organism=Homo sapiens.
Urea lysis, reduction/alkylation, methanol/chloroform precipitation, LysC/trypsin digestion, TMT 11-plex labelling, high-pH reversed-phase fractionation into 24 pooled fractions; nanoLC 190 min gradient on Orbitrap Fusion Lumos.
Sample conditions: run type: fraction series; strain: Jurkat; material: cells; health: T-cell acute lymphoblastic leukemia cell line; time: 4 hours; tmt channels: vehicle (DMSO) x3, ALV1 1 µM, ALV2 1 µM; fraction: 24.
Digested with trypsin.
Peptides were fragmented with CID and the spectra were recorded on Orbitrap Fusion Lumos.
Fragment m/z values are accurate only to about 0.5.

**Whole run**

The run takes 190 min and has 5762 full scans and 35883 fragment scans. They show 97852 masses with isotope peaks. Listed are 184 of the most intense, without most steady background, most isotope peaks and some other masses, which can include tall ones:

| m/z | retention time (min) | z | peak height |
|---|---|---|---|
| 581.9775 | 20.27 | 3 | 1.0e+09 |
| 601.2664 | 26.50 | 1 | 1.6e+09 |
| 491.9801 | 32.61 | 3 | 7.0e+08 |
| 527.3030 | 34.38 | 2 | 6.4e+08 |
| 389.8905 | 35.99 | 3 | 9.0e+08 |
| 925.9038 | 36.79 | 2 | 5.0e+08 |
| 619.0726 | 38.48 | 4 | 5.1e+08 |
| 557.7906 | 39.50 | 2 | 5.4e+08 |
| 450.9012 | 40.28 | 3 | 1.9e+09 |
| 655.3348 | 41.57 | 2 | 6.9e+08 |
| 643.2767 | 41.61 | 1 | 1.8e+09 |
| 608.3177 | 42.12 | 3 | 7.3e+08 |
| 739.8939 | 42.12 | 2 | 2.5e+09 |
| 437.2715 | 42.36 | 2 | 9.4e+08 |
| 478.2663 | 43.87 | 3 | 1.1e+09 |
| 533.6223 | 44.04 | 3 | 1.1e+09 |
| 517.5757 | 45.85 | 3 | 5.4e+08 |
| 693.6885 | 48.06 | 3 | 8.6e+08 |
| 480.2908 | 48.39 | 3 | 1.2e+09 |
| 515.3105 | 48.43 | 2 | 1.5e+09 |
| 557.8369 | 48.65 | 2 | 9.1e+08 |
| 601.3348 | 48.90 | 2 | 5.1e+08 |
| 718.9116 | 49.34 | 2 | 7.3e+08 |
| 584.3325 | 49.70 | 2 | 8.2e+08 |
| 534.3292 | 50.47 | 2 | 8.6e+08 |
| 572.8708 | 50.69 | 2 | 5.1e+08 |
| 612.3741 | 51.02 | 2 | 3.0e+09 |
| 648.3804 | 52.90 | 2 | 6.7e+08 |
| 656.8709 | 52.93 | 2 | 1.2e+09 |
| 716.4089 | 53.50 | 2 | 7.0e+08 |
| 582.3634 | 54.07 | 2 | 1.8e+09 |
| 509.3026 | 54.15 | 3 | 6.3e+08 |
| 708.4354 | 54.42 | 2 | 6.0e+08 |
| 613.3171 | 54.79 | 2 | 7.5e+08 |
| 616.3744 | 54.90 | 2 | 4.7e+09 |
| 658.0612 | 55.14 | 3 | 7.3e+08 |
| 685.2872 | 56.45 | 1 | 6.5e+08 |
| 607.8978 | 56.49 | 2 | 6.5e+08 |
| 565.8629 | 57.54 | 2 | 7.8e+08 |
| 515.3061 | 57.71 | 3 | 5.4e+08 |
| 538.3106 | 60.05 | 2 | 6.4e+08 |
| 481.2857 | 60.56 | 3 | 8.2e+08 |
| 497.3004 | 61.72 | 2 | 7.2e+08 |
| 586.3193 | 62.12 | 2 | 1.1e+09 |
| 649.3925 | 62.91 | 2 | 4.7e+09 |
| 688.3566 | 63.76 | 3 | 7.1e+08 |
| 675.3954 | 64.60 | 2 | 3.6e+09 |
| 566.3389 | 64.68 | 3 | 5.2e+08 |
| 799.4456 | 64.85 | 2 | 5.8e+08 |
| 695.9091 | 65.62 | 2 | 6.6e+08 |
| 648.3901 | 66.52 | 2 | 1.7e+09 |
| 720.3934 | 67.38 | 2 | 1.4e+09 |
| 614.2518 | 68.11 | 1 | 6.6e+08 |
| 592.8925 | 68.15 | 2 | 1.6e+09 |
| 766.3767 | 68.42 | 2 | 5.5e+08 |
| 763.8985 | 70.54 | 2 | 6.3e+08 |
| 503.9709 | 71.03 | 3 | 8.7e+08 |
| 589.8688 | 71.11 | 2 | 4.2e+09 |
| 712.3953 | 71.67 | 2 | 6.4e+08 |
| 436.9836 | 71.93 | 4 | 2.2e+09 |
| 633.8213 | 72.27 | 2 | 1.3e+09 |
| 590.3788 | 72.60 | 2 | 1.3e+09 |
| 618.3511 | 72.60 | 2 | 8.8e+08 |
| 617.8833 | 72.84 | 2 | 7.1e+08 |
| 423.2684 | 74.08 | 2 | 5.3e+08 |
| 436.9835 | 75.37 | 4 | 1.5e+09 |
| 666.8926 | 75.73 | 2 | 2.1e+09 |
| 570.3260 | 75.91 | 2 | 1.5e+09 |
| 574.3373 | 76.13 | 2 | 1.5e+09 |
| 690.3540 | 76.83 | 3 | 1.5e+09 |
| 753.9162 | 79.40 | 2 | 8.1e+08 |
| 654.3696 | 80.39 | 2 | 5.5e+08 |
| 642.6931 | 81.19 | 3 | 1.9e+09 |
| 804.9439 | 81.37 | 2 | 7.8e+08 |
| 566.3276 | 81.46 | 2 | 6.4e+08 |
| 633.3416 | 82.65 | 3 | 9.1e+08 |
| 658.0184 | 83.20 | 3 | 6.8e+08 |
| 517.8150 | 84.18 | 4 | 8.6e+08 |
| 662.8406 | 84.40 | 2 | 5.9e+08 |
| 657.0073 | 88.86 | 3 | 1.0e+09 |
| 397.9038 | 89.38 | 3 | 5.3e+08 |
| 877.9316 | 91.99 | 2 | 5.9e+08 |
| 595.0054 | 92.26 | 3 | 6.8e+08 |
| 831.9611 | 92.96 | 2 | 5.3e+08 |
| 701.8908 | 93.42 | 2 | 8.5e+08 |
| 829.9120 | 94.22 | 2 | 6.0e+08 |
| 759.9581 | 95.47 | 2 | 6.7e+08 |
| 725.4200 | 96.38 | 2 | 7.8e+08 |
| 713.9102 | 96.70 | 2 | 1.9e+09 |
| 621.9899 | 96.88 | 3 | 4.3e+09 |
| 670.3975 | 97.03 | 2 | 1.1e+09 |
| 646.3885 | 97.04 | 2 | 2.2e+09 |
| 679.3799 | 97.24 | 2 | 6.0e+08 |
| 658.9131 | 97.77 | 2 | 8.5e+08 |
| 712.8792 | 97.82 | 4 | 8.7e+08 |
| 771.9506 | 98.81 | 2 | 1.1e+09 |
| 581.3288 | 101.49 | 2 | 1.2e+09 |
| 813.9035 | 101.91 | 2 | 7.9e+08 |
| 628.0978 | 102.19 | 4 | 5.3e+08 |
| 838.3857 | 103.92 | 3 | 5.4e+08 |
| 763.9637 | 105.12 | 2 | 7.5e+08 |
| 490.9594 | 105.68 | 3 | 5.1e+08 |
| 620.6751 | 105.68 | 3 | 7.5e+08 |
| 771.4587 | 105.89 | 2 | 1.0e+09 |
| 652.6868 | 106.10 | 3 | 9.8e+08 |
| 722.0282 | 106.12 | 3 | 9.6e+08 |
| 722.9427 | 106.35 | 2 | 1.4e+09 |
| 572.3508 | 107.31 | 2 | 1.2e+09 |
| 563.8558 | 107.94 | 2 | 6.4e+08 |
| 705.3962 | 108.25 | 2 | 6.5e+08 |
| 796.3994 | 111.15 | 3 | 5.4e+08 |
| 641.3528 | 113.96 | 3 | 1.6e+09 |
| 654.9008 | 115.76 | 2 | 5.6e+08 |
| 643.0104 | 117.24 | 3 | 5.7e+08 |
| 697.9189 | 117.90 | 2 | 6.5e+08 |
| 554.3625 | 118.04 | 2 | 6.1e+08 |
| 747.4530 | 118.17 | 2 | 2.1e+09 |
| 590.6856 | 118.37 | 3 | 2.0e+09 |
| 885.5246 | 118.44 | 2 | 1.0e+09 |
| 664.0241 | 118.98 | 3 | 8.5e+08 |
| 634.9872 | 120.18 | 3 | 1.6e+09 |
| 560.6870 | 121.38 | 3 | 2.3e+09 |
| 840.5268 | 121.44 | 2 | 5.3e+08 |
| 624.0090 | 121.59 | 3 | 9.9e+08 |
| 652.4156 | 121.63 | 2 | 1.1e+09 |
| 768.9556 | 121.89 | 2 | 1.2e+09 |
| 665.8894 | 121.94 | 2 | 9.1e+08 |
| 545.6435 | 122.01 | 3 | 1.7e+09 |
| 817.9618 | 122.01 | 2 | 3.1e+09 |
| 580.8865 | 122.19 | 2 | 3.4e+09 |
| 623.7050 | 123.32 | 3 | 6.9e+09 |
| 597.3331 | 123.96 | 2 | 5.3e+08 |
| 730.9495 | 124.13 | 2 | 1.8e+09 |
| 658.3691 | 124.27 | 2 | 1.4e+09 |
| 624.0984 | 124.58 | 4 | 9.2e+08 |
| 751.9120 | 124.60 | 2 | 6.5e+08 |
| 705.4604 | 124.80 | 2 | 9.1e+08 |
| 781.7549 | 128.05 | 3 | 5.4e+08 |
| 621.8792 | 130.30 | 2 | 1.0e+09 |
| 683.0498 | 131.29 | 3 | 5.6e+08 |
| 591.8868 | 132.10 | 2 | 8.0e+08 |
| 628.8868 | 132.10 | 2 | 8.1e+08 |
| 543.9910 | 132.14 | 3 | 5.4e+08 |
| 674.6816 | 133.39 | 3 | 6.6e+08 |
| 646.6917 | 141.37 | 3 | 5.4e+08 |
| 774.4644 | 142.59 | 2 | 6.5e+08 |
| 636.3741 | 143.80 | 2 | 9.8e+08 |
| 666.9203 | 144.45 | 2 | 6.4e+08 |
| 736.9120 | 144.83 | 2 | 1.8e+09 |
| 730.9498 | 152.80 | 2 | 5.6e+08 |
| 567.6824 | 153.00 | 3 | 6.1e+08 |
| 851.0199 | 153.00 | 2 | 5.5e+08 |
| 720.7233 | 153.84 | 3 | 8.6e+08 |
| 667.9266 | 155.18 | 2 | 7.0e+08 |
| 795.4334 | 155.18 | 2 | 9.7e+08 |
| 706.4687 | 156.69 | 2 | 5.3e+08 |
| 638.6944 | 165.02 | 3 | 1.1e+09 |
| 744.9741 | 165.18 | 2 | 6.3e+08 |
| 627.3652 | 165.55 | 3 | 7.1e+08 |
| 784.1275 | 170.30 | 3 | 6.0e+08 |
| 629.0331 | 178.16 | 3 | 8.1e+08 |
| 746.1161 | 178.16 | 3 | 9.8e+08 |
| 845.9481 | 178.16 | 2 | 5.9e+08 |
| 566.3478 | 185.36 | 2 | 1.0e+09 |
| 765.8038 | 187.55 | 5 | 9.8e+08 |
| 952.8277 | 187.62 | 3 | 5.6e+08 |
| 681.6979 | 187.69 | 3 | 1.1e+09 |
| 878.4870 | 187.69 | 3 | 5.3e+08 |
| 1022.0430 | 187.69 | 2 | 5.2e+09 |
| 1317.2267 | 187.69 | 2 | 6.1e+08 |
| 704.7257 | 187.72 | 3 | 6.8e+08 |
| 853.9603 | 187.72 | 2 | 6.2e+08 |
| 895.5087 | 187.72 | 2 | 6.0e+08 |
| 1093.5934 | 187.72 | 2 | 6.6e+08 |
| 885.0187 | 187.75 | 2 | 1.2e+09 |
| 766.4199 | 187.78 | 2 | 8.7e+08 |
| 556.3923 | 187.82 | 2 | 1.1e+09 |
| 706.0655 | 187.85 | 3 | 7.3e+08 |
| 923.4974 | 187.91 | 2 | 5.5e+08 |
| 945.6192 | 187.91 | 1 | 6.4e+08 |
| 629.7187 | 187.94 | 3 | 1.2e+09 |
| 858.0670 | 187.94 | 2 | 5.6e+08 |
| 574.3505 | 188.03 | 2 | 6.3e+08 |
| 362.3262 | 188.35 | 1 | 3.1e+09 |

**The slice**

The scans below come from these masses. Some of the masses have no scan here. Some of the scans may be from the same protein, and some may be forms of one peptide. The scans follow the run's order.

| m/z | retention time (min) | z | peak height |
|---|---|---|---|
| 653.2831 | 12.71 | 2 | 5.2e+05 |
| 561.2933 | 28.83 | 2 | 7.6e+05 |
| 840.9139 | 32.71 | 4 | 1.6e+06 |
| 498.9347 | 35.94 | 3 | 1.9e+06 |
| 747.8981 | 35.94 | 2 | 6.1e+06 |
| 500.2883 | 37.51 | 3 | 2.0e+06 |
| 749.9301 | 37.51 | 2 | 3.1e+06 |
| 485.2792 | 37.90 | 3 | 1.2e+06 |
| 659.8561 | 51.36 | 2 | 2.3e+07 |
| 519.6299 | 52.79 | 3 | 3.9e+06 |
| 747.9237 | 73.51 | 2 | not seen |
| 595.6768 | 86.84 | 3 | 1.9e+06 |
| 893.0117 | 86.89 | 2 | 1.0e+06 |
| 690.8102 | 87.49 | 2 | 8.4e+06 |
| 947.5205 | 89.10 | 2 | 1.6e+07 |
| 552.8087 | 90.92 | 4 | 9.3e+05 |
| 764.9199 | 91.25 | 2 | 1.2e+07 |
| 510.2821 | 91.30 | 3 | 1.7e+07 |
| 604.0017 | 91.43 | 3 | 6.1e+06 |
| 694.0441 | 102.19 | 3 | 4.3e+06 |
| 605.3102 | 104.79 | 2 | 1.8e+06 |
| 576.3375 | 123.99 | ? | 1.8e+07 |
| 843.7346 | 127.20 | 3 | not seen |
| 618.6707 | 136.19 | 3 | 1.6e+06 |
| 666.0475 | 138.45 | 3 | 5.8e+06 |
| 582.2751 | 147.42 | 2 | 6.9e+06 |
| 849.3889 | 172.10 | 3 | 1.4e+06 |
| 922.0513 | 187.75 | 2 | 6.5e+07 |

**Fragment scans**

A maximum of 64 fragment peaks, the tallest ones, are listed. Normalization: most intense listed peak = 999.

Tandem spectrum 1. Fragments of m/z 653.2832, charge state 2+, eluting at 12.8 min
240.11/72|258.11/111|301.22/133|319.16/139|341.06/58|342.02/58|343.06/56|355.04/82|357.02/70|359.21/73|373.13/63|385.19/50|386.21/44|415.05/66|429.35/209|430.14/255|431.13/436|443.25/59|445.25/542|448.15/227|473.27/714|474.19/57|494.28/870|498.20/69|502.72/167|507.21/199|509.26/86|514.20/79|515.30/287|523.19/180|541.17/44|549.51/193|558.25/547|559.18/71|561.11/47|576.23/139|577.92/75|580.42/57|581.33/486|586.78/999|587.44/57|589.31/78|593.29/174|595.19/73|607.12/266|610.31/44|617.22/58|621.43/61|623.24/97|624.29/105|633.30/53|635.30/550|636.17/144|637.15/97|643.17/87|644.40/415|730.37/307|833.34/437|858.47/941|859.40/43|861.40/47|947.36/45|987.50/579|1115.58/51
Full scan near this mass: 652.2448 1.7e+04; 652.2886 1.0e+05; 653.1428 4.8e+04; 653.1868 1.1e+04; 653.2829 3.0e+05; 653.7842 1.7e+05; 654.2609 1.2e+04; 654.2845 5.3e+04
What it could be:
  [TMT6plex]-ENPC[Carbamidomethyl]QEQGD, 0.99
From: Negative elongation factor A (NELFA, Q9H3P2)
Peak labels: 319.16 (y_3), 448.15 (y_4), 576.23 (y_5), 833.34 (y_7), 947.36 (y_8), 359.21 (b_1), 473.27 (b_2), 730.37 (b_4), 858.47 (b_5), 987.50 (b_6), 1115.58 (b_7), 301.22 (y_3-H2O), 430.14 (y_4-H2O), 431.13 (y_4-NH3), 445.25 (a_2), 644.40 (precursor-H2O++), 474.19 (b_2 isotope), 859.40 (b_5 isotope)

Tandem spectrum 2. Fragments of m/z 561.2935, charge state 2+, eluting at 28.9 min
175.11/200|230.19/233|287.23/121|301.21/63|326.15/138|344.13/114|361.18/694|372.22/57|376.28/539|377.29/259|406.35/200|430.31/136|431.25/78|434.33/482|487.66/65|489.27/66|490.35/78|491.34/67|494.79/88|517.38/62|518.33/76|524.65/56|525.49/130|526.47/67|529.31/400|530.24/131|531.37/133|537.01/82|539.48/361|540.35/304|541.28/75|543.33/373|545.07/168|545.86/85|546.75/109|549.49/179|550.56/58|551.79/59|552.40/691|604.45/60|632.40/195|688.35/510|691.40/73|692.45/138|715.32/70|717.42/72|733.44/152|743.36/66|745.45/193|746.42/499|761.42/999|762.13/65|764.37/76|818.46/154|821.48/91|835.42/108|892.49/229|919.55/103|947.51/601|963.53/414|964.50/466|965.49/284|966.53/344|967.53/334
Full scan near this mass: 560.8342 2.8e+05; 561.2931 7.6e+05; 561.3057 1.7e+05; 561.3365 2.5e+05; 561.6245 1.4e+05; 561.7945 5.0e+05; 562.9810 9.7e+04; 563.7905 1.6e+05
What it could be:
  [TMT6plex]-GFPTEGER, 0.99
From: rRNA methyltransferase 1, mitochondrial (MRM1, Q6IN84)
Peak labels: 175.11 (y_1), 361.18 (y_3), 490.35 (y_4), 688.35 (y_6), 835.42 (y_7), 287.23 (b_1), 434.33 (b_2), 531.37 (b_3), 632.40 (b_4), 761.42 (b_5), 818.46 (b_6), 947.51 (b_7), 743.36 (b_5-H2O), 406.35 (a_2), 604.45 (a_4), 733.44 (a_5), 552.40 (precursor-H2O++)

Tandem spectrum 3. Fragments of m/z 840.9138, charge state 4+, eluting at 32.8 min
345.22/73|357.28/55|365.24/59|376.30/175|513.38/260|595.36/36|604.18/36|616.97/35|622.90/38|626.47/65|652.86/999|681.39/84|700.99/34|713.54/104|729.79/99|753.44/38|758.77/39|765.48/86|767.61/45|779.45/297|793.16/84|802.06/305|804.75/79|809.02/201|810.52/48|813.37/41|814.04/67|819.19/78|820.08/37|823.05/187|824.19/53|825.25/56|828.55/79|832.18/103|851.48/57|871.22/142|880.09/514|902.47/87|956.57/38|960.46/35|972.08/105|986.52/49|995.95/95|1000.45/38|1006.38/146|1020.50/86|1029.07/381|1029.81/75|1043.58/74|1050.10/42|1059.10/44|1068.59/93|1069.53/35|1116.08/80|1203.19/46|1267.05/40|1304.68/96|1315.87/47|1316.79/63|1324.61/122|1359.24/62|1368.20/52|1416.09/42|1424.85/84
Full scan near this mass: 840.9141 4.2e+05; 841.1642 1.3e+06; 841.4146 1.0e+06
What it could be:
  [TMT6plex]-DIRN[Deamidated]STGSQDGPVSNPSSSNSSQDSLHK[TMT6plex], 0.45
  [TMT6plex]-DIRNSTGSQ[Deamidated]DGPVSNPSSSNSSQDSLHK[TMT6plex], 0.40
Localization is not certain.
From: Liprin-alpha-1 (PPFIA1, Q13136)
Peak labels (top candidate): 376.30 (y_1), 513.38 (y_2), 626.47 (y_3), 713.54 (y_4), 357.28 (y_4++), 828.55 (y_5), 622.90 (y_9++), 753.44 (y_12++), 802.06 (y_13++), 902.47 (y_15++), 1029.07 (y_18++), 1316.79 (y_24++), 345.22 (b_1), 365.24 (b_4++), 595.36 (b_9++), 1304.68 (b_10), 652.86 (b_10++), 681.39 (b_11++), 729.79 (b_12++), 779.45 (b_13++), 823.05 (b_14++), 880.09 (b_15++), 972.08 (b_17++), 1059.10 (b_19++), 1116.08 (b_20++), 1203.19 (b_22++), 1267.05 (b_23++), 1324.61 (b_24++), 1368.20 (b_25++), 1424.85 (b_26++), 995.95 (b_27+++), 810.52 (y_5-H2O), 814.04 (b_14-H2O++), 871.22 (b_15-H2O++), 1050.10 (b_19-H2O++), 1359.24 (b_25-H2O++), 1006.38 (y_27+++ or b_18-H2O++), 1020.50 (y_18-NH3++ or y_18-H2O++)

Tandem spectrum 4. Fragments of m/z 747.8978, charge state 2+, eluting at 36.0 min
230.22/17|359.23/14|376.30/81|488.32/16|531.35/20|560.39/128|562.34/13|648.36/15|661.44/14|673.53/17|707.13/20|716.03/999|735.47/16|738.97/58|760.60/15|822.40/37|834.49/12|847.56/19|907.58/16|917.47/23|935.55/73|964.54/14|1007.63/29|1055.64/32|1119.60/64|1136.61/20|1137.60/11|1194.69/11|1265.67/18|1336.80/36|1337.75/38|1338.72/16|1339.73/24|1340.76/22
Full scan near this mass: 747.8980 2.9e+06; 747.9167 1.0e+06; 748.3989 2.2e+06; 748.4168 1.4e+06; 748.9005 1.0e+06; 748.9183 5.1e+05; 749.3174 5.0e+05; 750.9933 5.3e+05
What it could be:
  [TMT6plex]-EEC[Carbamidomethyl]SSLPSK[TMT6plex], 0.99
From: DNA polymerase kappa (POLK, Q9UBT6)
Peak labels: 376.30 (y_1), 560.39 (y_3), 1007.63 (y_7), 488.32 (b_2), 648.36 (b_3), 822.40 (b_5), 935.55 (b_6), 917.47 (b_6-H2O), 738.97 (precursor-H2O++)

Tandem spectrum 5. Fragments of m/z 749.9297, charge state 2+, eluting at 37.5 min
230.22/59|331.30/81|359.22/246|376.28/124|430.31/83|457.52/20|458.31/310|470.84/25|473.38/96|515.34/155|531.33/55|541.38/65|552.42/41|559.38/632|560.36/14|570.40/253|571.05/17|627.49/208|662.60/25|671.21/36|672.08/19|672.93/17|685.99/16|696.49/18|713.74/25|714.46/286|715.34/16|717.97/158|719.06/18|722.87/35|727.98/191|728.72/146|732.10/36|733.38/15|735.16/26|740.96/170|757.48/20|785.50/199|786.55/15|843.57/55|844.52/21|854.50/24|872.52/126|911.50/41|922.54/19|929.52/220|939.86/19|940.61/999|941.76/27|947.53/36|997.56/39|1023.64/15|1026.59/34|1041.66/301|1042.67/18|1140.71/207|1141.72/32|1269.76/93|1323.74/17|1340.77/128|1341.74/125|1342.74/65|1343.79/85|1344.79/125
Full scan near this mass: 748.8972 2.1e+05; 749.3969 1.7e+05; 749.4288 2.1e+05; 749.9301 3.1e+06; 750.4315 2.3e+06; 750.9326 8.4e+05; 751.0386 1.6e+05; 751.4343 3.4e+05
What it could be:
  [TMT6plex]-EVTPESGPPK[TMT6plex], 0.99
From: 28S rRNA (cytosine(4447)-C(5))-methyltransferase (NOP2, P46087)
Peak labels: 376.28 (y_1), 473.38 (y_2), 570.40 (y_3), 627.49 (y_4), 714.46 (y_5), 843.57 (y_6), 940.61 (y_7), 470.84 (y_7++), 1041.66 (y_8), 1140.71 (y_9), 359.22 (b_1), 458.31 (b_2), 559.38 (b_3), 785.50 (b_5), 872.52 (b_6), 929.52 (b_7), 1026.59 (b_8), 552.42 (y_3-H2O), 696.49 (y_5-H2O), 922.54 (y_7-H2O), 1023.64 (y_8-H2O), 541.38 (b_3-H2O), 854.50 (b_6-H2O), 911.50 (b_7-H2O), 331.30 (a_1), 430.31 (a_2), 531.33 (a_3), 757.48 (a_5), 740.96 (precursor-H2O++), 560.36 (b_3 isotope), 715.34 (y_5 isotope), 786.55 (b_5 isotope), 941.76 (y_7 isotope), 1042.67 (y_8 isotope), 1141.72 (y_9 isotope)

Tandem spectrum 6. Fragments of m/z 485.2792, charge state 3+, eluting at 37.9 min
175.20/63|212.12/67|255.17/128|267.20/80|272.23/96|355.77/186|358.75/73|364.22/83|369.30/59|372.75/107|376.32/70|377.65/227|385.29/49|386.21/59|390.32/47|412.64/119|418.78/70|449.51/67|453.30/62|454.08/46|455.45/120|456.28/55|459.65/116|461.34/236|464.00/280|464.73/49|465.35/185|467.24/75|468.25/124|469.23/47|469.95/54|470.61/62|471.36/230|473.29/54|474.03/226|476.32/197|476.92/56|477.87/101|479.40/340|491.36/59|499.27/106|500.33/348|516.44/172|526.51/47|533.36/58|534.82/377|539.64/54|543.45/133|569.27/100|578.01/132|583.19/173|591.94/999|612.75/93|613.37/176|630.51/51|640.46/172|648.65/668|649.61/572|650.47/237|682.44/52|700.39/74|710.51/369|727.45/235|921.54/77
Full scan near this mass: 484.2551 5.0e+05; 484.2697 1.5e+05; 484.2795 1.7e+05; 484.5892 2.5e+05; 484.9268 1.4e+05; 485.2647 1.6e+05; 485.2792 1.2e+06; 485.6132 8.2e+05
What it could be:
  [TMT6plex]-FRPNPLNNPR, 0.99
From: SURP and G-patch domain-containing protein 1 (SUGP1, Q8IWZ8)
Peak labels: 175.20 (y_1), 272.23 (y_2), 386.21 (y_3), 500.33 (y_4), 613.37 (y_5), 710.51 (y_6), 355.77 (y_6++), 921.54 (y_8), 461.34 (y_8++), 539.64 (y_9++), 533.36 (b_2), 267.20 (b_2++), 630.51 (b_3), 372.75 (b_4++), 477.87 (b_6++), 534.82 (b_7++), 591.94 (b_8++), 640.46 (b_9++), 255.17 (y_2-NH3), 369.30 (y_3-NH3), 516.44 (b_2-NH3), 727.45 (b_4-NH3), 479.40 (precursor-H2O+++)

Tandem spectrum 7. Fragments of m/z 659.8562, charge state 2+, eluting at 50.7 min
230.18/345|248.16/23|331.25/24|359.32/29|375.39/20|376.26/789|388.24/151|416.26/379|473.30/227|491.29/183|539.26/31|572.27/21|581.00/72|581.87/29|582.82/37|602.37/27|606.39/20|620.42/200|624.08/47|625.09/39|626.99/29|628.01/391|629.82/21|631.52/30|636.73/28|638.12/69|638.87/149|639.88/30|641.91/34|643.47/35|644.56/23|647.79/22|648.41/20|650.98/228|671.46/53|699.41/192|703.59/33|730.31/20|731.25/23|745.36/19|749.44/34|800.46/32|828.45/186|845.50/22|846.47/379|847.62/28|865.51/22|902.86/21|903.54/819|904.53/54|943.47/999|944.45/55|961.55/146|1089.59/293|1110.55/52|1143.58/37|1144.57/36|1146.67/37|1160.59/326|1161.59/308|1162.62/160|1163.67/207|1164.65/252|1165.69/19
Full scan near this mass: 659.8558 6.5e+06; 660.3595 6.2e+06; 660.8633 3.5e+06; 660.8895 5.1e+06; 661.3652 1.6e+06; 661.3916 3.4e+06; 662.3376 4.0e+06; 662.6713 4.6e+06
What it could be:
  [TMT6plex]-WGPEEDK[TMT6plex], 0.99
From: SURP and G-patch domain-containing protein 1 (SUGP1, Q8IWZ8)
Peak labels: 376.26 (y_1), 491.29 (y_2), 620.42 (y_3), 749.44 (y_4), 375.39 (y_4++), 846.47 (y_5), 903.54 (y_6), 416.26 (b_1), 473.30 (b_2), 699.41 (b_4), 828.45 (b_5), 943.47 (b_6), 359.32 (y_1-NH3), 602.37 (y_3-H2O), 388.24 (a_1), 671.46 (a_4), 800.46 (a_5), 650.98 (precursor-H2O++), 847.62 (y_5 isotope), 904.53 (y_6 isotope), 944.45 (b_6 isotope)

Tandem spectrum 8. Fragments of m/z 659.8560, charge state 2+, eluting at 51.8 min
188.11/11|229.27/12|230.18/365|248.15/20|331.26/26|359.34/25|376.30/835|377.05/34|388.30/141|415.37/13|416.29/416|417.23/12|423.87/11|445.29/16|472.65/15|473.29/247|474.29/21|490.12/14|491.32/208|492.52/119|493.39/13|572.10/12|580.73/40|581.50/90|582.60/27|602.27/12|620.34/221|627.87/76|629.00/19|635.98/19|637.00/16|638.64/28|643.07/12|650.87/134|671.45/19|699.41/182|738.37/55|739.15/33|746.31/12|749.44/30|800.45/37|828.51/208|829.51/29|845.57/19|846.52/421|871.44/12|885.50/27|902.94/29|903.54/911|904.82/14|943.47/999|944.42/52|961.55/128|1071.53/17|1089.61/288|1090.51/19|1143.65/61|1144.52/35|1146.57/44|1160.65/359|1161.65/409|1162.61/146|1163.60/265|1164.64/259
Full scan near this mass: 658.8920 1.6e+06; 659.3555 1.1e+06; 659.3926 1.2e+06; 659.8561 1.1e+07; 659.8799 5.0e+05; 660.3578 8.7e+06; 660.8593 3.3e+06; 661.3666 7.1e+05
The same precursor as scan 7. The peaks in common include that scan's b_4, b_6, y_1, y_2, y_3, y_4, y_5 and y_6.
What it could be:
  [TMT6plex]-WGPEEDK[TMT6plex], 0.99
From: SURP and G-patch domain-containing protein 1 (SUGP1, Q8IWZ8)
Peak labels: 376.30 (y_1), 491.32 (y_2), 620.34 (y_3), 749.44 (y_4), 846.52 (y_5), 903.54 (y_6), 416.29 (b_1), 473.29 (b_2), 699.41 (b_4), 943.47 (b_6), 359.34 (y_1-NH3), 885.50 (y_6-H2O), 388.30 (a_1), 800.45 (a_5), 828.51 (b_5 or y_5-H2O), 650.87 (precursor-H2O++), 417.23 (b_1 isotope), 944.42 (b_6 isotope)

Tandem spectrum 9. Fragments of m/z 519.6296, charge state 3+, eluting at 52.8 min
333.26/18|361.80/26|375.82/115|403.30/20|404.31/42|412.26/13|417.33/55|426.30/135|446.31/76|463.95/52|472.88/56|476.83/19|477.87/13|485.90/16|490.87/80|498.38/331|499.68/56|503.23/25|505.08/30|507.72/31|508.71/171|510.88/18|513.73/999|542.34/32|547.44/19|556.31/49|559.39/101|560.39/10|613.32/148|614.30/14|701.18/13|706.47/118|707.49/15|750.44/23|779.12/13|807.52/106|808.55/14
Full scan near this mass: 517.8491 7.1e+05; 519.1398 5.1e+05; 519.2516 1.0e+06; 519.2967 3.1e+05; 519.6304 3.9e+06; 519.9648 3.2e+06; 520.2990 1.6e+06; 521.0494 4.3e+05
What it could be:
  [TMT6plex]-PNTAHTFIITGR, 0.99
From: FYVE, RhoGEF and PH domain-containing protein 3 (FGD3, Q5JSP0)
Peak labels: 446.31 (y_4), 559.39 (y_5), 706.47 (y_6), 807.52 (y_7), 404.31 (y_7++), 472.88 (y_8++), 508.71 (y_9++), 613.32 (b_4), 750.44 (b_5), 375.82 (b_5++), 426.30 (b_6++), 556.31 (b_8++), 463.95 (y_8-H2O++), 417.33 (b_6-H2O++), 490.87 (b_7-H2O++), 513.73 (precursor-H2O+++), 560.39 (y_5 isotope), 614.30 (b_4 isotope), 707.49 (y_6 isotope), 808.55 (y_7 isotope)

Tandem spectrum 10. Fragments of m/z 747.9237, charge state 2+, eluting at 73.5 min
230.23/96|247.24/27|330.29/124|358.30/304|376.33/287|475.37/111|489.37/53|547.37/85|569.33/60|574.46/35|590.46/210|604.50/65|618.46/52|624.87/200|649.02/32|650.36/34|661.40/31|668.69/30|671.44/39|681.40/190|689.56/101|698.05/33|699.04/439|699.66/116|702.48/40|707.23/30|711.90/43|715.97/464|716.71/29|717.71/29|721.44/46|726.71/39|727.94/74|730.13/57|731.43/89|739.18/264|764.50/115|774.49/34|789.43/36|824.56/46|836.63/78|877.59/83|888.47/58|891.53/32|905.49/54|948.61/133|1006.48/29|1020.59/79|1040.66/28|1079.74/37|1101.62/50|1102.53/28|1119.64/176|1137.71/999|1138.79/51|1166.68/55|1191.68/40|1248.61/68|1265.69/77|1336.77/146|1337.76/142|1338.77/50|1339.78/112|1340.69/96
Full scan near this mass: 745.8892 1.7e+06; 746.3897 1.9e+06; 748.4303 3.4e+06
What it could be:
  [TMT6plex]-QPYLC[Carbamidomethyl]EVK[TMT6plex], 0.99
From: DNA polymerase kappa (POLK, Q9UBT6)
Peak labels: 376.33 (y_1), 475.37 (y_2), 604.50 (y_3), 764.50 (y_4), 877.59 (y_5), 1040.66 (y_6), 1137.71 (y_7), 569.33 (y_7++), 358.30 (b_1), 618.46 (b_3), 731.43 (b_4), 891.53 (b_5), 1020.59 (b_6), 1119.64 (b_7), 1101.62 (b_7-H2O), 330.29 (a_1), 590.46 (a_3), 739.18 (precursor-H2O++), 1138.79 (y_7 isotope)

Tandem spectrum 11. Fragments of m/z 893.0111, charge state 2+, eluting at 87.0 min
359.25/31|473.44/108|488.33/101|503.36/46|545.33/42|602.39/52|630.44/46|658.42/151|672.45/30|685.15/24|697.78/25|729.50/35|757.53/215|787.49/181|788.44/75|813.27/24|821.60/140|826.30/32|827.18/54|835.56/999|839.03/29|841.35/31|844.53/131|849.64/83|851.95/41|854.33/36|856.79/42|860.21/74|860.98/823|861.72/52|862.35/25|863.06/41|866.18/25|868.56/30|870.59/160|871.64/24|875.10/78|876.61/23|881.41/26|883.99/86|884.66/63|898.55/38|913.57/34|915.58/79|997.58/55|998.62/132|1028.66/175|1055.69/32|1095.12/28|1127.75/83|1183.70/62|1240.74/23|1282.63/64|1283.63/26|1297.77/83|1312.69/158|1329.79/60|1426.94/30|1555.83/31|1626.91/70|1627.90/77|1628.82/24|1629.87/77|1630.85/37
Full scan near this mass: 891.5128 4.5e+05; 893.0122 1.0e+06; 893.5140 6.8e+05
What it could be:
  [TMT6plex]-EEGLVLQGQEK[TMT6plex]P, 0.99
From: Isoform 3 of DNA repair protein RAD51 homolog 2 (RAD51B, O15315-2) (or a close relative)
Peak labels: 473.44 (y_2), 602.39 (y_3), 787.49 (y_5), 915.58 (y_6), 1028.66 (y_7), 1127.75 (y_8), 1240.74 (y_9), 1297.77 (y_10), 1426.94 (y_11), 359.25 (b_1), 488.33 (b_2), 545.33 (b_3), 658.42 (b_4), 757.53 (b_5), 870.59 (b_6), 998.62 (b_7), 1055.69 (b_8), 1183.70 (b_9), 1312.69 (b_10), 835.56 (b_11++), 898.55 (y_6-NH3), 630.44 (a_4), 729.50 (a_5), 883.99 (precursor-H2O++), 788.44 (y_5 isotope), 871.64 (b_6 isotope)

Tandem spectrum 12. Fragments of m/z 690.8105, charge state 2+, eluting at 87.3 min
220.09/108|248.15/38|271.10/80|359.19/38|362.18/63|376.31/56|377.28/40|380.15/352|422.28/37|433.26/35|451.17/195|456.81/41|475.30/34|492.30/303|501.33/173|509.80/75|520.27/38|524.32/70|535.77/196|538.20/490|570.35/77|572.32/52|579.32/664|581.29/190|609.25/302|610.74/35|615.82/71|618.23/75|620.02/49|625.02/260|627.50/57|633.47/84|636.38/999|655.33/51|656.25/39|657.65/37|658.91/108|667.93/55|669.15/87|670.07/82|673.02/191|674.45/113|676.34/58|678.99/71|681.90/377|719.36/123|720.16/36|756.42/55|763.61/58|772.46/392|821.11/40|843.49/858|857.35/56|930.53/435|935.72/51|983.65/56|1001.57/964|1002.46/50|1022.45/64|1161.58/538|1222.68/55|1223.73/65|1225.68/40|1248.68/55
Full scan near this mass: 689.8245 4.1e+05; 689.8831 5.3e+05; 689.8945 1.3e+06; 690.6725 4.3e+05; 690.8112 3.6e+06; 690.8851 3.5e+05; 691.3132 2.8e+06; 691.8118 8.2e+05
What it could be:
  [TMT6plex]-FM[Oxidation]TFASAC[Carbamidomethyl]SN, 0.99
From: WD repeat-containing protein 82 (WDR82, Q6UXN9)
Peak labels: 220.09 (y_2), 380.15 (y_3), 451.17 (y_4), 538.20 (y_5), 609.25 (y_6), 756.42 (y_7), 857.35 (y_8), 377.28 (b_1), 524.32 (b_2), 772.46 (b_4), 843.49 (b_5), 930.53 (b_6), 1001.57 (b_7), 1161.58 (b_8), 1248.68 (b_9), 362.18 (y_3-H2O), 433.26 (y_4-H2O), 520.27 (y_5-H2O), 983.65 (b_7-H2O), 681.90 (precursor-H2O++), 1002.46 (b_7 isotope)

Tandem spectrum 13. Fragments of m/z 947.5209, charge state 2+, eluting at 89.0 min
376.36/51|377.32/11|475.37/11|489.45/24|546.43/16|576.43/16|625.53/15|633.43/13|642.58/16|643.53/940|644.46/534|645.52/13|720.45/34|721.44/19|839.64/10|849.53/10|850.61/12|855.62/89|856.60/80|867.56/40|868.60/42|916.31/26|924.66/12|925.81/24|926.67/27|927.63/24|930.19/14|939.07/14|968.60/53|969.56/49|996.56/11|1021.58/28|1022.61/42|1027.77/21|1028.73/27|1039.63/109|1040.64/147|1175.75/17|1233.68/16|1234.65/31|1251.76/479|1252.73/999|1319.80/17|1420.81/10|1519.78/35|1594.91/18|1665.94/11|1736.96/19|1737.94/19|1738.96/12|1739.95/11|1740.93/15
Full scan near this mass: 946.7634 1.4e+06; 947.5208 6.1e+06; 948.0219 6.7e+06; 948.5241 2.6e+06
What it could be:
  [TMT6plex]-ASSTGSFTAPDPGLK[TMT6plex], 0.99
From: SURP and G-patch domain-containing protein 1 (SUGP1, Q8IWZ8)
Peak labels: 376.36 (y_1), 489.45 (y_2), 643.53 (y_4), 855.62 (y_6), 926.67 (y_7), 1027.77 (y_8), 475.37 (b_3), 576.43 (b_4), 633.43 (b_5), 720.45 (b_6), 867.56 (b_7), 968.60 (b_8), 1039.63 (b_9), 1251.76 (b_11), 849.53 (b_7-H2O), 1021.58 (b_9-H2O), 1022.61 (b_9-NH3), 1233.68 (b_11-H2O), 1234.65 (b_11-NH3), 377.32 (y_1 isotope), 721.44 (b_6 isotope)

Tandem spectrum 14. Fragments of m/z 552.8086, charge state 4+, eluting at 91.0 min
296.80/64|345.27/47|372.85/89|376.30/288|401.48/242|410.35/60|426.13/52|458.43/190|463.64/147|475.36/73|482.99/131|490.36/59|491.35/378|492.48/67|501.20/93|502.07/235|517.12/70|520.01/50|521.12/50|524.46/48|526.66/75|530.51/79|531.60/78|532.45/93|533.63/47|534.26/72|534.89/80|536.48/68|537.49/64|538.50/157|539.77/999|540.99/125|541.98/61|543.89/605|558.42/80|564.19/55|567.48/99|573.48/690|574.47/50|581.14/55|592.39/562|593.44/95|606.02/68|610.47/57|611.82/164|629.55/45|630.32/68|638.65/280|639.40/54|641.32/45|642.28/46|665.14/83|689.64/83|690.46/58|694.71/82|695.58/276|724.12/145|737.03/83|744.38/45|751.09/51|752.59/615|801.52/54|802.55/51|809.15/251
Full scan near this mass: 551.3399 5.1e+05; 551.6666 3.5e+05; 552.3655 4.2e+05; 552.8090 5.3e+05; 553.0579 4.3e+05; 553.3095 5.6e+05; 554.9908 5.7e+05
What it could be:
  HRPQVAIIC[Carbamidomethyl]GSGLGGLTDK[TMT6plex], 0.99
From: Purine nucleoside phosphorylase (PNP, P00491)
Peak labels: 376.30 (y_1), 491.35 (y_2), 592.39 (y_3), 538.50 (b_9++), 695.58 (b_13++), 724.12 (b_14++), 752.59 (b_15++), 809.15 (b_16++), 539.77 (b_16+++), 573.48 (b_17+++), 801.52 (y_6-H2O), 492.48 (y_2 isotope), 593.44 (y_3 isotope)

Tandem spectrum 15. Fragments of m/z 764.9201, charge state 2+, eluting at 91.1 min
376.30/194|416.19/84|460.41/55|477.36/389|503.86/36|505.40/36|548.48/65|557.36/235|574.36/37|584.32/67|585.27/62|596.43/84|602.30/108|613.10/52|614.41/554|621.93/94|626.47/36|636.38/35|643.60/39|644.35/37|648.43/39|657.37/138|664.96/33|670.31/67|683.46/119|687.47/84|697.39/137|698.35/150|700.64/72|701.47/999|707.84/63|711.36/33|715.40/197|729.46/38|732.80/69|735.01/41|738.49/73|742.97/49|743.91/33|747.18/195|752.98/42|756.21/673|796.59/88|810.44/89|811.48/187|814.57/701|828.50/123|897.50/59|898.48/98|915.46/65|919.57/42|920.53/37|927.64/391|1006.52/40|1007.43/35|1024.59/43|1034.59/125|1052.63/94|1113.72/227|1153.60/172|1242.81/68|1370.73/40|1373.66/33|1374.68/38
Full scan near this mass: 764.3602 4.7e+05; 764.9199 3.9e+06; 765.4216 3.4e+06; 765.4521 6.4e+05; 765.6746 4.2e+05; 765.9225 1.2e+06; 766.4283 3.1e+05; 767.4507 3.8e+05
What it could be:
  NTAEWLLSHTK[TMT6plex], 0.99
From: Purine nucleoside phosphorylase (PNP, P00491)
Peak labels: 376.30 (y_1), 477.36 (y_2), 614.41 (y_3), 701.47 (y_4), 814.57 (y_5), 927.64 (y_6), 1113.72 (y_7), 557.36 (y_7++), 1242.81 (y_8), 621.93 (y_8++), 657.37 (y_9++), 416.19 (b_4), 602.30 (b_5), 715.40 (b_6), 828.50 (b_7), 915.46 (b_8), 1052.63 (b_9), 1153.60 (b_10), 460.41 (y_2-NH3), 596.43 (y_3-H2O), 683.46 (y_4-H2O), 796.59 (y_5-H2O), 584.32 (b_5-H2O), 697.39 (b_6-H2O), 698.35 (b_6-NH3), 810.44 (b_7-H2O), 811.48 (b_7-NH3), 897.50 (b_8-H2O), 898.48 (b_8-NH3), 1034.59 (b_9-H2O), 574.36 (a_5), 1024.59 (a_9), 756.21 (precursor-H2O++)

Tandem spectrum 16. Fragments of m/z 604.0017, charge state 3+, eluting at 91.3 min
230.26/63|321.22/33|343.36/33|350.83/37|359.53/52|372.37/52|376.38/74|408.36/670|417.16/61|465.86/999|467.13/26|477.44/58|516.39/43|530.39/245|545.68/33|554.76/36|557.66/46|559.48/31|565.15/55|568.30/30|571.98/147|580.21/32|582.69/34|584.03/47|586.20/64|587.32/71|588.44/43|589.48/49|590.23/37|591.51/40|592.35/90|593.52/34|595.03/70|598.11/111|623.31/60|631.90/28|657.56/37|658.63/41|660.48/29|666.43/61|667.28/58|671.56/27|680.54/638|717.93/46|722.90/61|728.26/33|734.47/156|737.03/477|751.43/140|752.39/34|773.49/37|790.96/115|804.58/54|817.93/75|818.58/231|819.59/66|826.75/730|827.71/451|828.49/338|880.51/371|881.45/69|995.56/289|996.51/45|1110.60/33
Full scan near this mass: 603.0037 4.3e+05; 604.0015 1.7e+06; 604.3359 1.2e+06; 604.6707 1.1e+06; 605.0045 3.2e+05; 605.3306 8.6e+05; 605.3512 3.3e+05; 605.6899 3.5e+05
What it could be:
  [TMT6plex]-IK[TMT6plex]DDEWNIYR, 0.99
From: Sorting nexin-29 (SNX29, Q8TEQ0)
Peak labels: 751.43 (y_5), 376.38 (y_5++), 880.51 (y_6), 995.56 (y_7), 1110.60 (y_8), 343.36 (b_1), 408.36 (b_3++), 465.86 (b_4++), 530.39 (b_5++), 680.54 (b_7++), 737.03 (b_8++), 818.58 (b_9++), 321.22 (y_2-NH3), 734.47 (y_9++ or y_5-NH3), 598.11 (precursor-H2O+++), 752.39 (y_5 isotope), 881.45 (y_6 isotope), 996.51 (y_7 isotope)

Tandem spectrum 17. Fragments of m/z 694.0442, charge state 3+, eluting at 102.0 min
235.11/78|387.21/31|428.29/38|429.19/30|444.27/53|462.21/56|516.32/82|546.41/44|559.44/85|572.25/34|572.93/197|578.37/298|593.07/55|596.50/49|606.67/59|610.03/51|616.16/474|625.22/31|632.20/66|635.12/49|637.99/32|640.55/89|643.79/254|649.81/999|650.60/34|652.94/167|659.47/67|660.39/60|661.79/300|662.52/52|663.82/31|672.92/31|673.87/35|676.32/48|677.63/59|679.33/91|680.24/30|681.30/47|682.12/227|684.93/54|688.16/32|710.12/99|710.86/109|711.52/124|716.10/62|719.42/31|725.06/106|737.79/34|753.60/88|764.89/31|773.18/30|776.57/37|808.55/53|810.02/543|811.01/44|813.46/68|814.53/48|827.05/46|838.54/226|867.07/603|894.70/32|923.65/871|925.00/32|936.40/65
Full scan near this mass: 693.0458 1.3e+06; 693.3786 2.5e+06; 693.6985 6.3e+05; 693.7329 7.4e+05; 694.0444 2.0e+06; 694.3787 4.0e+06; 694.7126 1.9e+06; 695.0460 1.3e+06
What it could be:
  [TMT6plex]-HRPQVAIIC[Carbamidomethyl]GSGLGGLTD, 0.99
From: Purine nucleoside phosphorylase (PNP, P00491)
Peak labels: 235.11 (y_2), 462.21 (y_5), 632.20 (y_7), 719.42 (y_8), 936.40 (y_10), 516.32 (b_7++), 652.94 (b_9++), 725.06 (b_11++), 753.60 (b_12++), 810.02 (b_13++), 838.54 (b_14++), 559.44 (b_14+++), 867.07 (b_15++), 578.37 (b_15+++), 923.65 (b_16++), 616.16 (b_16+++), 649.81 (b_17+++), 387.21 (y_4-H2O), 643.79 (b_9-H2O++ or b_17-H2O+++)

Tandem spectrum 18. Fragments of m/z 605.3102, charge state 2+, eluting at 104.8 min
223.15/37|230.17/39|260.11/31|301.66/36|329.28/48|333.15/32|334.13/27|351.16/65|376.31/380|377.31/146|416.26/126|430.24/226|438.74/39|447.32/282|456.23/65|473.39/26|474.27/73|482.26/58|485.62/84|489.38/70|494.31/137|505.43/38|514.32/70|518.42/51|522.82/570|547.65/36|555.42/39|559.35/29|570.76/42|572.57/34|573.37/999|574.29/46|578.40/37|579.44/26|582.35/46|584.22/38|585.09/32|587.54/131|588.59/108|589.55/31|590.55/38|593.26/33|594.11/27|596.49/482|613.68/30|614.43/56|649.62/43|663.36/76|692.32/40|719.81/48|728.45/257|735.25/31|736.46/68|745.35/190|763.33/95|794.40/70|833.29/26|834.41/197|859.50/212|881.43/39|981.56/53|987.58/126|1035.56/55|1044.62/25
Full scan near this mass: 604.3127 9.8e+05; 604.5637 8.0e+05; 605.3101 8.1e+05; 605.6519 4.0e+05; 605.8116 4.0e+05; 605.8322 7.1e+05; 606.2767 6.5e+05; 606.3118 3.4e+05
What it could be:
  [TMT6plex]-VSPTNMQGF, 0.99
From: Histone deacetylase 3 (HDAC3, O15379)
Peak labels: 223.15 (y_2), 351.16 (y_3), 482.26 (y_4), 794.40 (y_7), 881.43 (y_8), 329.28 (b_1), 416.26 (b_2), 614.43 (b_4), 728.45 (b_5), 859.50 (b_6), 987.58 (b_7), 1044.62 (b_8), 596.49 (precursor-H2O++)

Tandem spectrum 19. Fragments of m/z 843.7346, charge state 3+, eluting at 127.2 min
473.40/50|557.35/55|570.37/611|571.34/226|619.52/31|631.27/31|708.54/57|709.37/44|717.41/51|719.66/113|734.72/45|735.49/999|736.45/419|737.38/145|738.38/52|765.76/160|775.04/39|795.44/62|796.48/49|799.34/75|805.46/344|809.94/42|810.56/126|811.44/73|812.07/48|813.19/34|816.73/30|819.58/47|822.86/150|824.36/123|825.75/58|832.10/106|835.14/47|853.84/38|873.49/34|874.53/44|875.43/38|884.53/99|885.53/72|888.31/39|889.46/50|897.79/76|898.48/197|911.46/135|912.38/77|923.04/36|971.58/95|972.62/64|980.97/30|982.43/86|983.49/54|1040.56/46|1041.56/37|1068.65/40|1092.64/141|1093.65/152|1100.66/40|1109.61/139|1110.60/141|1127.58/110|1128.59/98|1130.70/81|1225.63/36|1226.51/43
What it could be:
  [TMT6plex]-SMSSIPPYPASSLASSS[Phospho]PPGSGR, 0.85
  [TMT6plex]-SMSSIPPYPASSLASS[Phospho]SPPGSGR, 0.05
Localization is not certain.
From: Liprin-alpha-1 (PPFIA1, Q13136)
Peak labels (top candidate): 473.40 (y_5), 570.37 (y_6), 737.38 (y_7), 824.36 (y_8), 911.46 (y_9), 982.43 (y_10), 719.66 (y_15++), 735.49 (b_5), 1092.64 (b_8), 809.94 (b_14++), 884.53 (y_10-H3PO4), 717.41 (b_5-H2O), 765.76 (b_13-H2O++), 971.58 (b_17-H2O++), 1100.66 (b_21-H3PO4++), 571.34 (y_6 isotope), 736.45 (b_5 isotope), 738.38 (y_7 isotope), 912.38 (y_9 isotope), 983.49 (y_10 isotope)

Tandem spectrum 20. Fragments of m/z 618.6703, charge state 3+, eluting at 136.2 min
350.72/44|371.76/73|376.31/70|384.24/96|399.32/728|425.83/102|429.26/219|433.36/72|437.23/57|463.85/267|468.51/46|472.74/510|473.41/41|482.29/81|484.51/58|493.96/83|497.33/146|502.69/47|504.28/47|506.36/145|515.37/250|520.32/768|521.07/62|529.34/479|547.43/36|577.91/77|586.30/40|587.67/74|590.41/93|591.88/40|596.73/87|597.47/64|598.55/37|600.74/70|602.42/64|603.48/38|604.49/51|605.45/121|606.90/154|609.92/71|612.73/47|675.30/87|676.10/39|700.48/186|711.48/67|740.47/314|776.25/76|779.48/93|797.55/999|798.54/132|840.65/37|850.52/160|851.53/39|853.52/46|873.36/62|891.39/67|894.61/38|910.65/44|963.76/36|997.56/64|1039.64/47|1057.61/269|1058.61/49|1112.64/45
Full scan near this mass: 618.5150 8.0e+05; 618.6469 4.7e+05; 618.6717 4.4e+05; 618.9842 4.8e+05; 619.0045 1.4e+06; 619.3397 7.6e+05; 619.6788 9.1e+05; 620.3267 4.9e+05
What it could be:
  [TMT6plex]-DFIHDSLPPVLTDR, 0.99
From: Ribosomal oxygenase 1 (RIOX1, Q9H6W3)
Peak labels: 700.48 (y_6), 797.55 (y_7), 399.32 (y_7++), 910.65 (y_8), 997.56 (y_9), 1112.64 (y_10), 605.45 (b_3), 429.26 (b_5++), 472.74 (b_6++), 1057.61 (b_7), 529.34 (b_7++), 577.91 (b_8++), 840.65 (b_13++), 779.48 (y_7-H2O), 1039.64 (b_7-H2O), 520.32 (b_7-H2O++), 798.54 (y_7 isotope), 1058.61 (b_7 isotope)

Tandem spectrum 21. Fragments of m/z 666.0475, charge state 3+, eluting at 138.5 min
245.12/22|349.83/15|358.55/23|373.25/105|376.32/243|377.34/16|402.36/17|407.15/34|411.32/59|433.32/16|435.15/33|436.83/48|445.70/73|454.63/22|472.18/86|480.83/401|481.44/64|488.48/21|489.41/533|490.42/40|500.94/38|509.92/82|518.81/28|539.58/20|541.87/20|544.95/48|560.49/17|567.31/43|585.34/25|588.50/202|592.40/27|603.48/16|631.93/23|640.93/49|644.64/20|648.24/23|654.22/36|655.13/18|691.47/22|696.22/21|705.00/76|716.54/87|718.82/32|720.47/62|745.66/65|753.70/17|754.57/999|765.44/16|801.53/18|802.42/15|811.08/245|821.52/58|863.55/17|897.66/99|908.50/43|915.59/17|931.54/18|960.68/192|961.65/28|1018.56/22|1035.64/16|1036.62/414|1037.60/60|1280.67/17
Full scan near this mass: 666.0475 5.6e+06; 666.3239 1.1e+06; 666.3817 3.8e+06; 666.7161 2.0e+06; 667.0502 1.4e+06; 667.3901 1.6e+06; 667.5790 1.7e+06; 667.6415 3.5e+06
What it could be:
  [TMT6plex]-QSFQTSQPFQVLK[TMT6plex], 0.99
From: DNA polymerase kappa (POLK, Q9UBT6)
Peak labels: 376.32 (y_1), 489.41 (y_2), 588.50 (y_3), 716.54 (y_4), 960.68 (y_6), 480.83 (y_6++), 544.95 (y_7++), 592.40 (b_3), 720.47 (b_4), 821.52 (b_5), 908.50 (b_6), 1036.62 (b_7), 518.81 (b_7++), 567.31 (b_8++), 1280.67 (b_9), 640.93 (b_9++), 705.00 (b_10++), 754.57 (b_11++), 1018.56 (b_7-H2O), 509.92 (b_7-H2O++), 631.93 (b_9-H2O++), 811.08 (b_12++ or y_12-H2O++), 377.34 (y_1 isotope), 490.42 (y_2 isotope), 961.65 (y_6 isotope), 1037.60 (b_7 isotope)

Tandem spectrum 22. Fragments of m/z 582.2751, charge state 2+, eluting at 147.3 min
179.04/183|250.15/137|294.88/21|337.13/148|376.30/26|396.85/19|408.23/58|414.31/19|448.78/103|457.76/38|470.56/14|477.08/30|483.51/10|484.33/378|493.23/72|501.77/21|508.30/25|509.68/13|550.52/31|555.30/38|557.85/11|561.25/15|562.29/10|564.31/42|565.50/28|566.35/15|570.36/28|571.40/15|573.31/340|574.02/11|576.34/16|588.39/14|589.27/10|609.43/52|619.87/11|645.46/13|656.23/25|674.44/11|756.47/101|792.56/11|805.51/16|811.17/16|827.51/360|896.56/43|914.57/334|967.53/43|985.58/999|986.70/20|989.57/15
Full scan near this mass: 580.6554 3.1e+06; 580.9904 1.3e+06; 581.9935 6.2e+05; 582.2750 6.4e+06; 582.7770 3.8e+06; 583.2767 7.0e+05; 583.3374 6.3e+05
What it could be:
  [TMT6plex]-FMTFASAC[Carbamidomethyl], 0.99
From: WD repeat-containing protein 82 (WDR82, Q6UXN9)
Peak labels: 179.04 (y_1), 250.15 (y_2), 337.13 (y_3), 408.23 (y_4), 555.30 (y_5), 656.23 (y_6), 508.30 (b_2), 609.43 (b_3), 756.47 (b_4), 827.51 (b_5), 914.57 (b_6), 985.58 (b_7), 896.56 (b_6-H2O), 967.53 (b_7-H2O), 573.31 (precursor-H2O++), 986.70 (b_7 isotope)

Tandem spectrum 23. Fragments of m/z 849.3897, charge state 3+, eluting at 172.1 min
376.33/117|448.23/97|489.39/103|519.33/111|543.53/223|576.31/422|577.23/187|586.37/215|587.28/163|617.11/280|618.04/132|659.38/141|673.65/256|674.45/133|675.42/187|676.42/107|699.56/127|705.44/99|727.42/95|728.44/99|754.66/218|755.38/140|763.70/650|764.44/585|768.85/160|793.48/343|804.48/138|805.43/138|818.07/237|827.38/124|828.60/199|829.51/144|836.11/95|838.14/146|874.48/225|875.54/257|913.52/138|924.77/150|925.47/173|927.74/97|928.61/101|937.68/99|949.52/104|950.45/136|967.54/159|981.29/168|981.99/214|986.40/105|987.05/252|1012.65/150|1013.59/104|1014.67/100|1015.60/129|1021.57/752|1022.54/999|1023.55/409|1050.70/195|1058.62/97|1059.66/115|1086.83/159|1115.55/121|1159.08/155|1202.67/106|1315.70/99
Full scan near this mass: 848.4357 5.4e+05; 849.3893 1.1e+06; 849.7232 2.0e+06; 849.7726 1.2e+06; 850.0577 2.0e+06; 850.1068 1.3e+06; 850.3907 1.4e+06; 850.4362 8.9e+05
What it could be:
  [TMT6plex]-YGNYFFPGTGDMYEVGAESGR, 0.90
From: Histone deacetylase 3 (HDAC3, O15379)
Peak labels: 448.23 (y_4), 519.33 (y_5), 576.31 (y_6), 675.42 (y_7), 804.48 (y_8), 967.54 (y_9), 763.70 (y_15++), 727.42 (b_4), 874.48 (b_5), 1021.57 (b_6), 949.52 (y_9-H2O), 950.45 (y_9-NH3), 577.23 (y_6 isotope), 676.42 (y_7 isotope)

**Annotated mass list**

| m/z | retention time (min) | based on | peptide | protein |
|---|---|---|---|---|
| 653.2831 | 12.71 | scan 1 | [TMT6plex]-ENPC[Carbamidomethyl]QEQGD | NELFA |
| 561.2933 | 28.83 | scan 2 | [TMT6plex]-GFPTEGER | MRM1 |
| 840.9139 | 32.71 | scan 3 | [TMT6plex]-DIRN[Deamidated]STGSQDGPVSNPSSSNSSQDSLHK[TMT6plex] (site uncertain) | PPFIA1 |
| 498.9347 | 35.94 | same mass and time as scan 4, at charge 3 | [TMT6plex]-EEC[Carbamidomethyl]SSLPSK[TMT6plex] | POLK |
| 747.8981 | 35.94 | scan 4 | [TMT6plex]-EEC[Carbamidomethyl]SSLPSK[TMT6plex] | POLK |
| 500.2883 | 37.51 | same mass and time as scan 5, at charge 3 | [TMT6plex]-EVTPESGPPK[TMT6plex] | NOP2 |
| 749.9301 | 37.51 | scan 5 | [TMT6plex]-EVTPESGPPK[TMT6plex] | NOP2 |
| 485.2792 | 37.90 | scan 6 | [TMT6plex]-FRPNPLNNPR | SUGP1 |
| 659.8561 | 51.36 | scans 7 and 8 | [TMT6plex]-WGPEEDK[TMT6plex] | SUGP1 |
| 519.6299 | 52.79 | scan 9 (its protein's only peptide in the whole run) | [TMT6plex]-PNTAHTFIITGR | FGD3 (rests on one peptide) |
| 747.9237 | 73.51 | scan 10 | [TMT6plex]-QPYLC[Carbamidomethyl]EVK[TMT6plex] | POLK |
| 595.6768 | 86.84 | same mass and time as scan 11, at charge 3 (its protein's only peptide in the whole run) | [TMT6plex]-EEGLVLQGQEK[TMT6plex]P | RAD51B (or a close relative) (rests on one peptide) |
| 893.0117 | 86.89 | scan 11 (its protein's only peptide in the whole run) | [TMT6plex]-EEGLVLQGQEK[TMT6plex]P | RAD51B (or a close relative) (rests on one peptide) |
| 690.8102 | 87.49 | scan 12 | [TMT6plex]-FM[Oxidation]TFASAC[Carbamidomethyl]SN | WDR82 |
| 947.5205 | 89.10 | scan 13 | [TMT6plex]-ASSTGSFTAPDPGLK[TMT6plex] | SUGP1 |
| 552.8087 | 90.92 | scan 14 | HRPQVAIIC[Carbamidomethyl]GSGLGGLTDK[TMT6plex] | PNP |
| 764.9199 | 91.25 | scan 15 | NTAEWLLSHTK[TMT6plex] | PNP |
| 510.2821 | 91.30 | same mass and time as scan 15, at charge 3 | NTAEWLLSHTK[TMT6plex] | PNP |
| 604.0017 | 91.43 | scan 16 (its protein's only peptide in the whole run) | [TMT6plex]-IK[TMT6plex]DDEWNIYR | SNX29 (rests on one peptide) |
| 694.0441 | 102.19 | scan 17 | [TMT6plex]-HRPQVAIIC[Carbamidomethyl]GSGLGGLTD | PNP |
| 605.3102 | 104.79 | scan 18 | [TMT6plex]-VSPTNMQGF | HDAC3 |
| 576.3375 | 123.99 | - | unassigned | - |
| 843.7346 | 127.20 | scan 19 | [TMT6plex]-SMSSIPPYPASSLASSS[Phospho]PPGSGR (site uncertain) | PPFIA1 |
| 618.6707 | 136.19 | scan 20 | [TMT6plex]-DFIHDSLPPVLTDR | RIOX1 |
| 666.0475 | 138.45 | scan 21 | [TMT6plex]-QSFQTSQPFQVLK[TMT6plex] | POLK |
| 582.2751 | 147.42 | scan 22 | [TMT6plex]-FMTFASAC[Carbamidomethyl] | WDR82 |
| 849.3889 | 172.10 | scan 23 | [TMT6plex]-YGNYFFPGTGDMYEVGAESGR | HDAC3 |
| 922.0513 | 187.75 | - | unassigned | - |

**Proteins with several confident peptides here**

- Scans 3 and 19: 2 peptides of Liprin-alpha-1 (PPFIA1, Q13136). These scans cover residues 677-699 and 769-796 of its 1202 residues.
- Scans 4, 10 and 21: 3 peptides of DNA polymerase kappa (POLK, Q9UBT6). These scans cover residues 591-603, 726-734 and 765-772 of its 870 residues.
- Scans 6, 7, 8 and 13: 3 peptides of SURP and G-patch domain-containing protein 1 (SUGP1, Q8IWZ8). These scans cover residues 321-335, 387-393 and 632-641 of its 645 residues.
- Scans 12 and 22: 2 peptides of WD repeat-containing protein 82 (WDR82, Q6UXN9). These scans cover residues 294-303 of its 313 residues.
- Scans 14, 15 and 17: 3 peptides of Purine nucleoside phosphorylase (PNP, P00491). These scans cover residues 12-41 of its 289 residues.
- Scans 18 and 23: 2 peptides of Histone deacetylase 3 (HDAC3, O15379). These scans cover residues 73-81 and 195-215 of its 428 residues.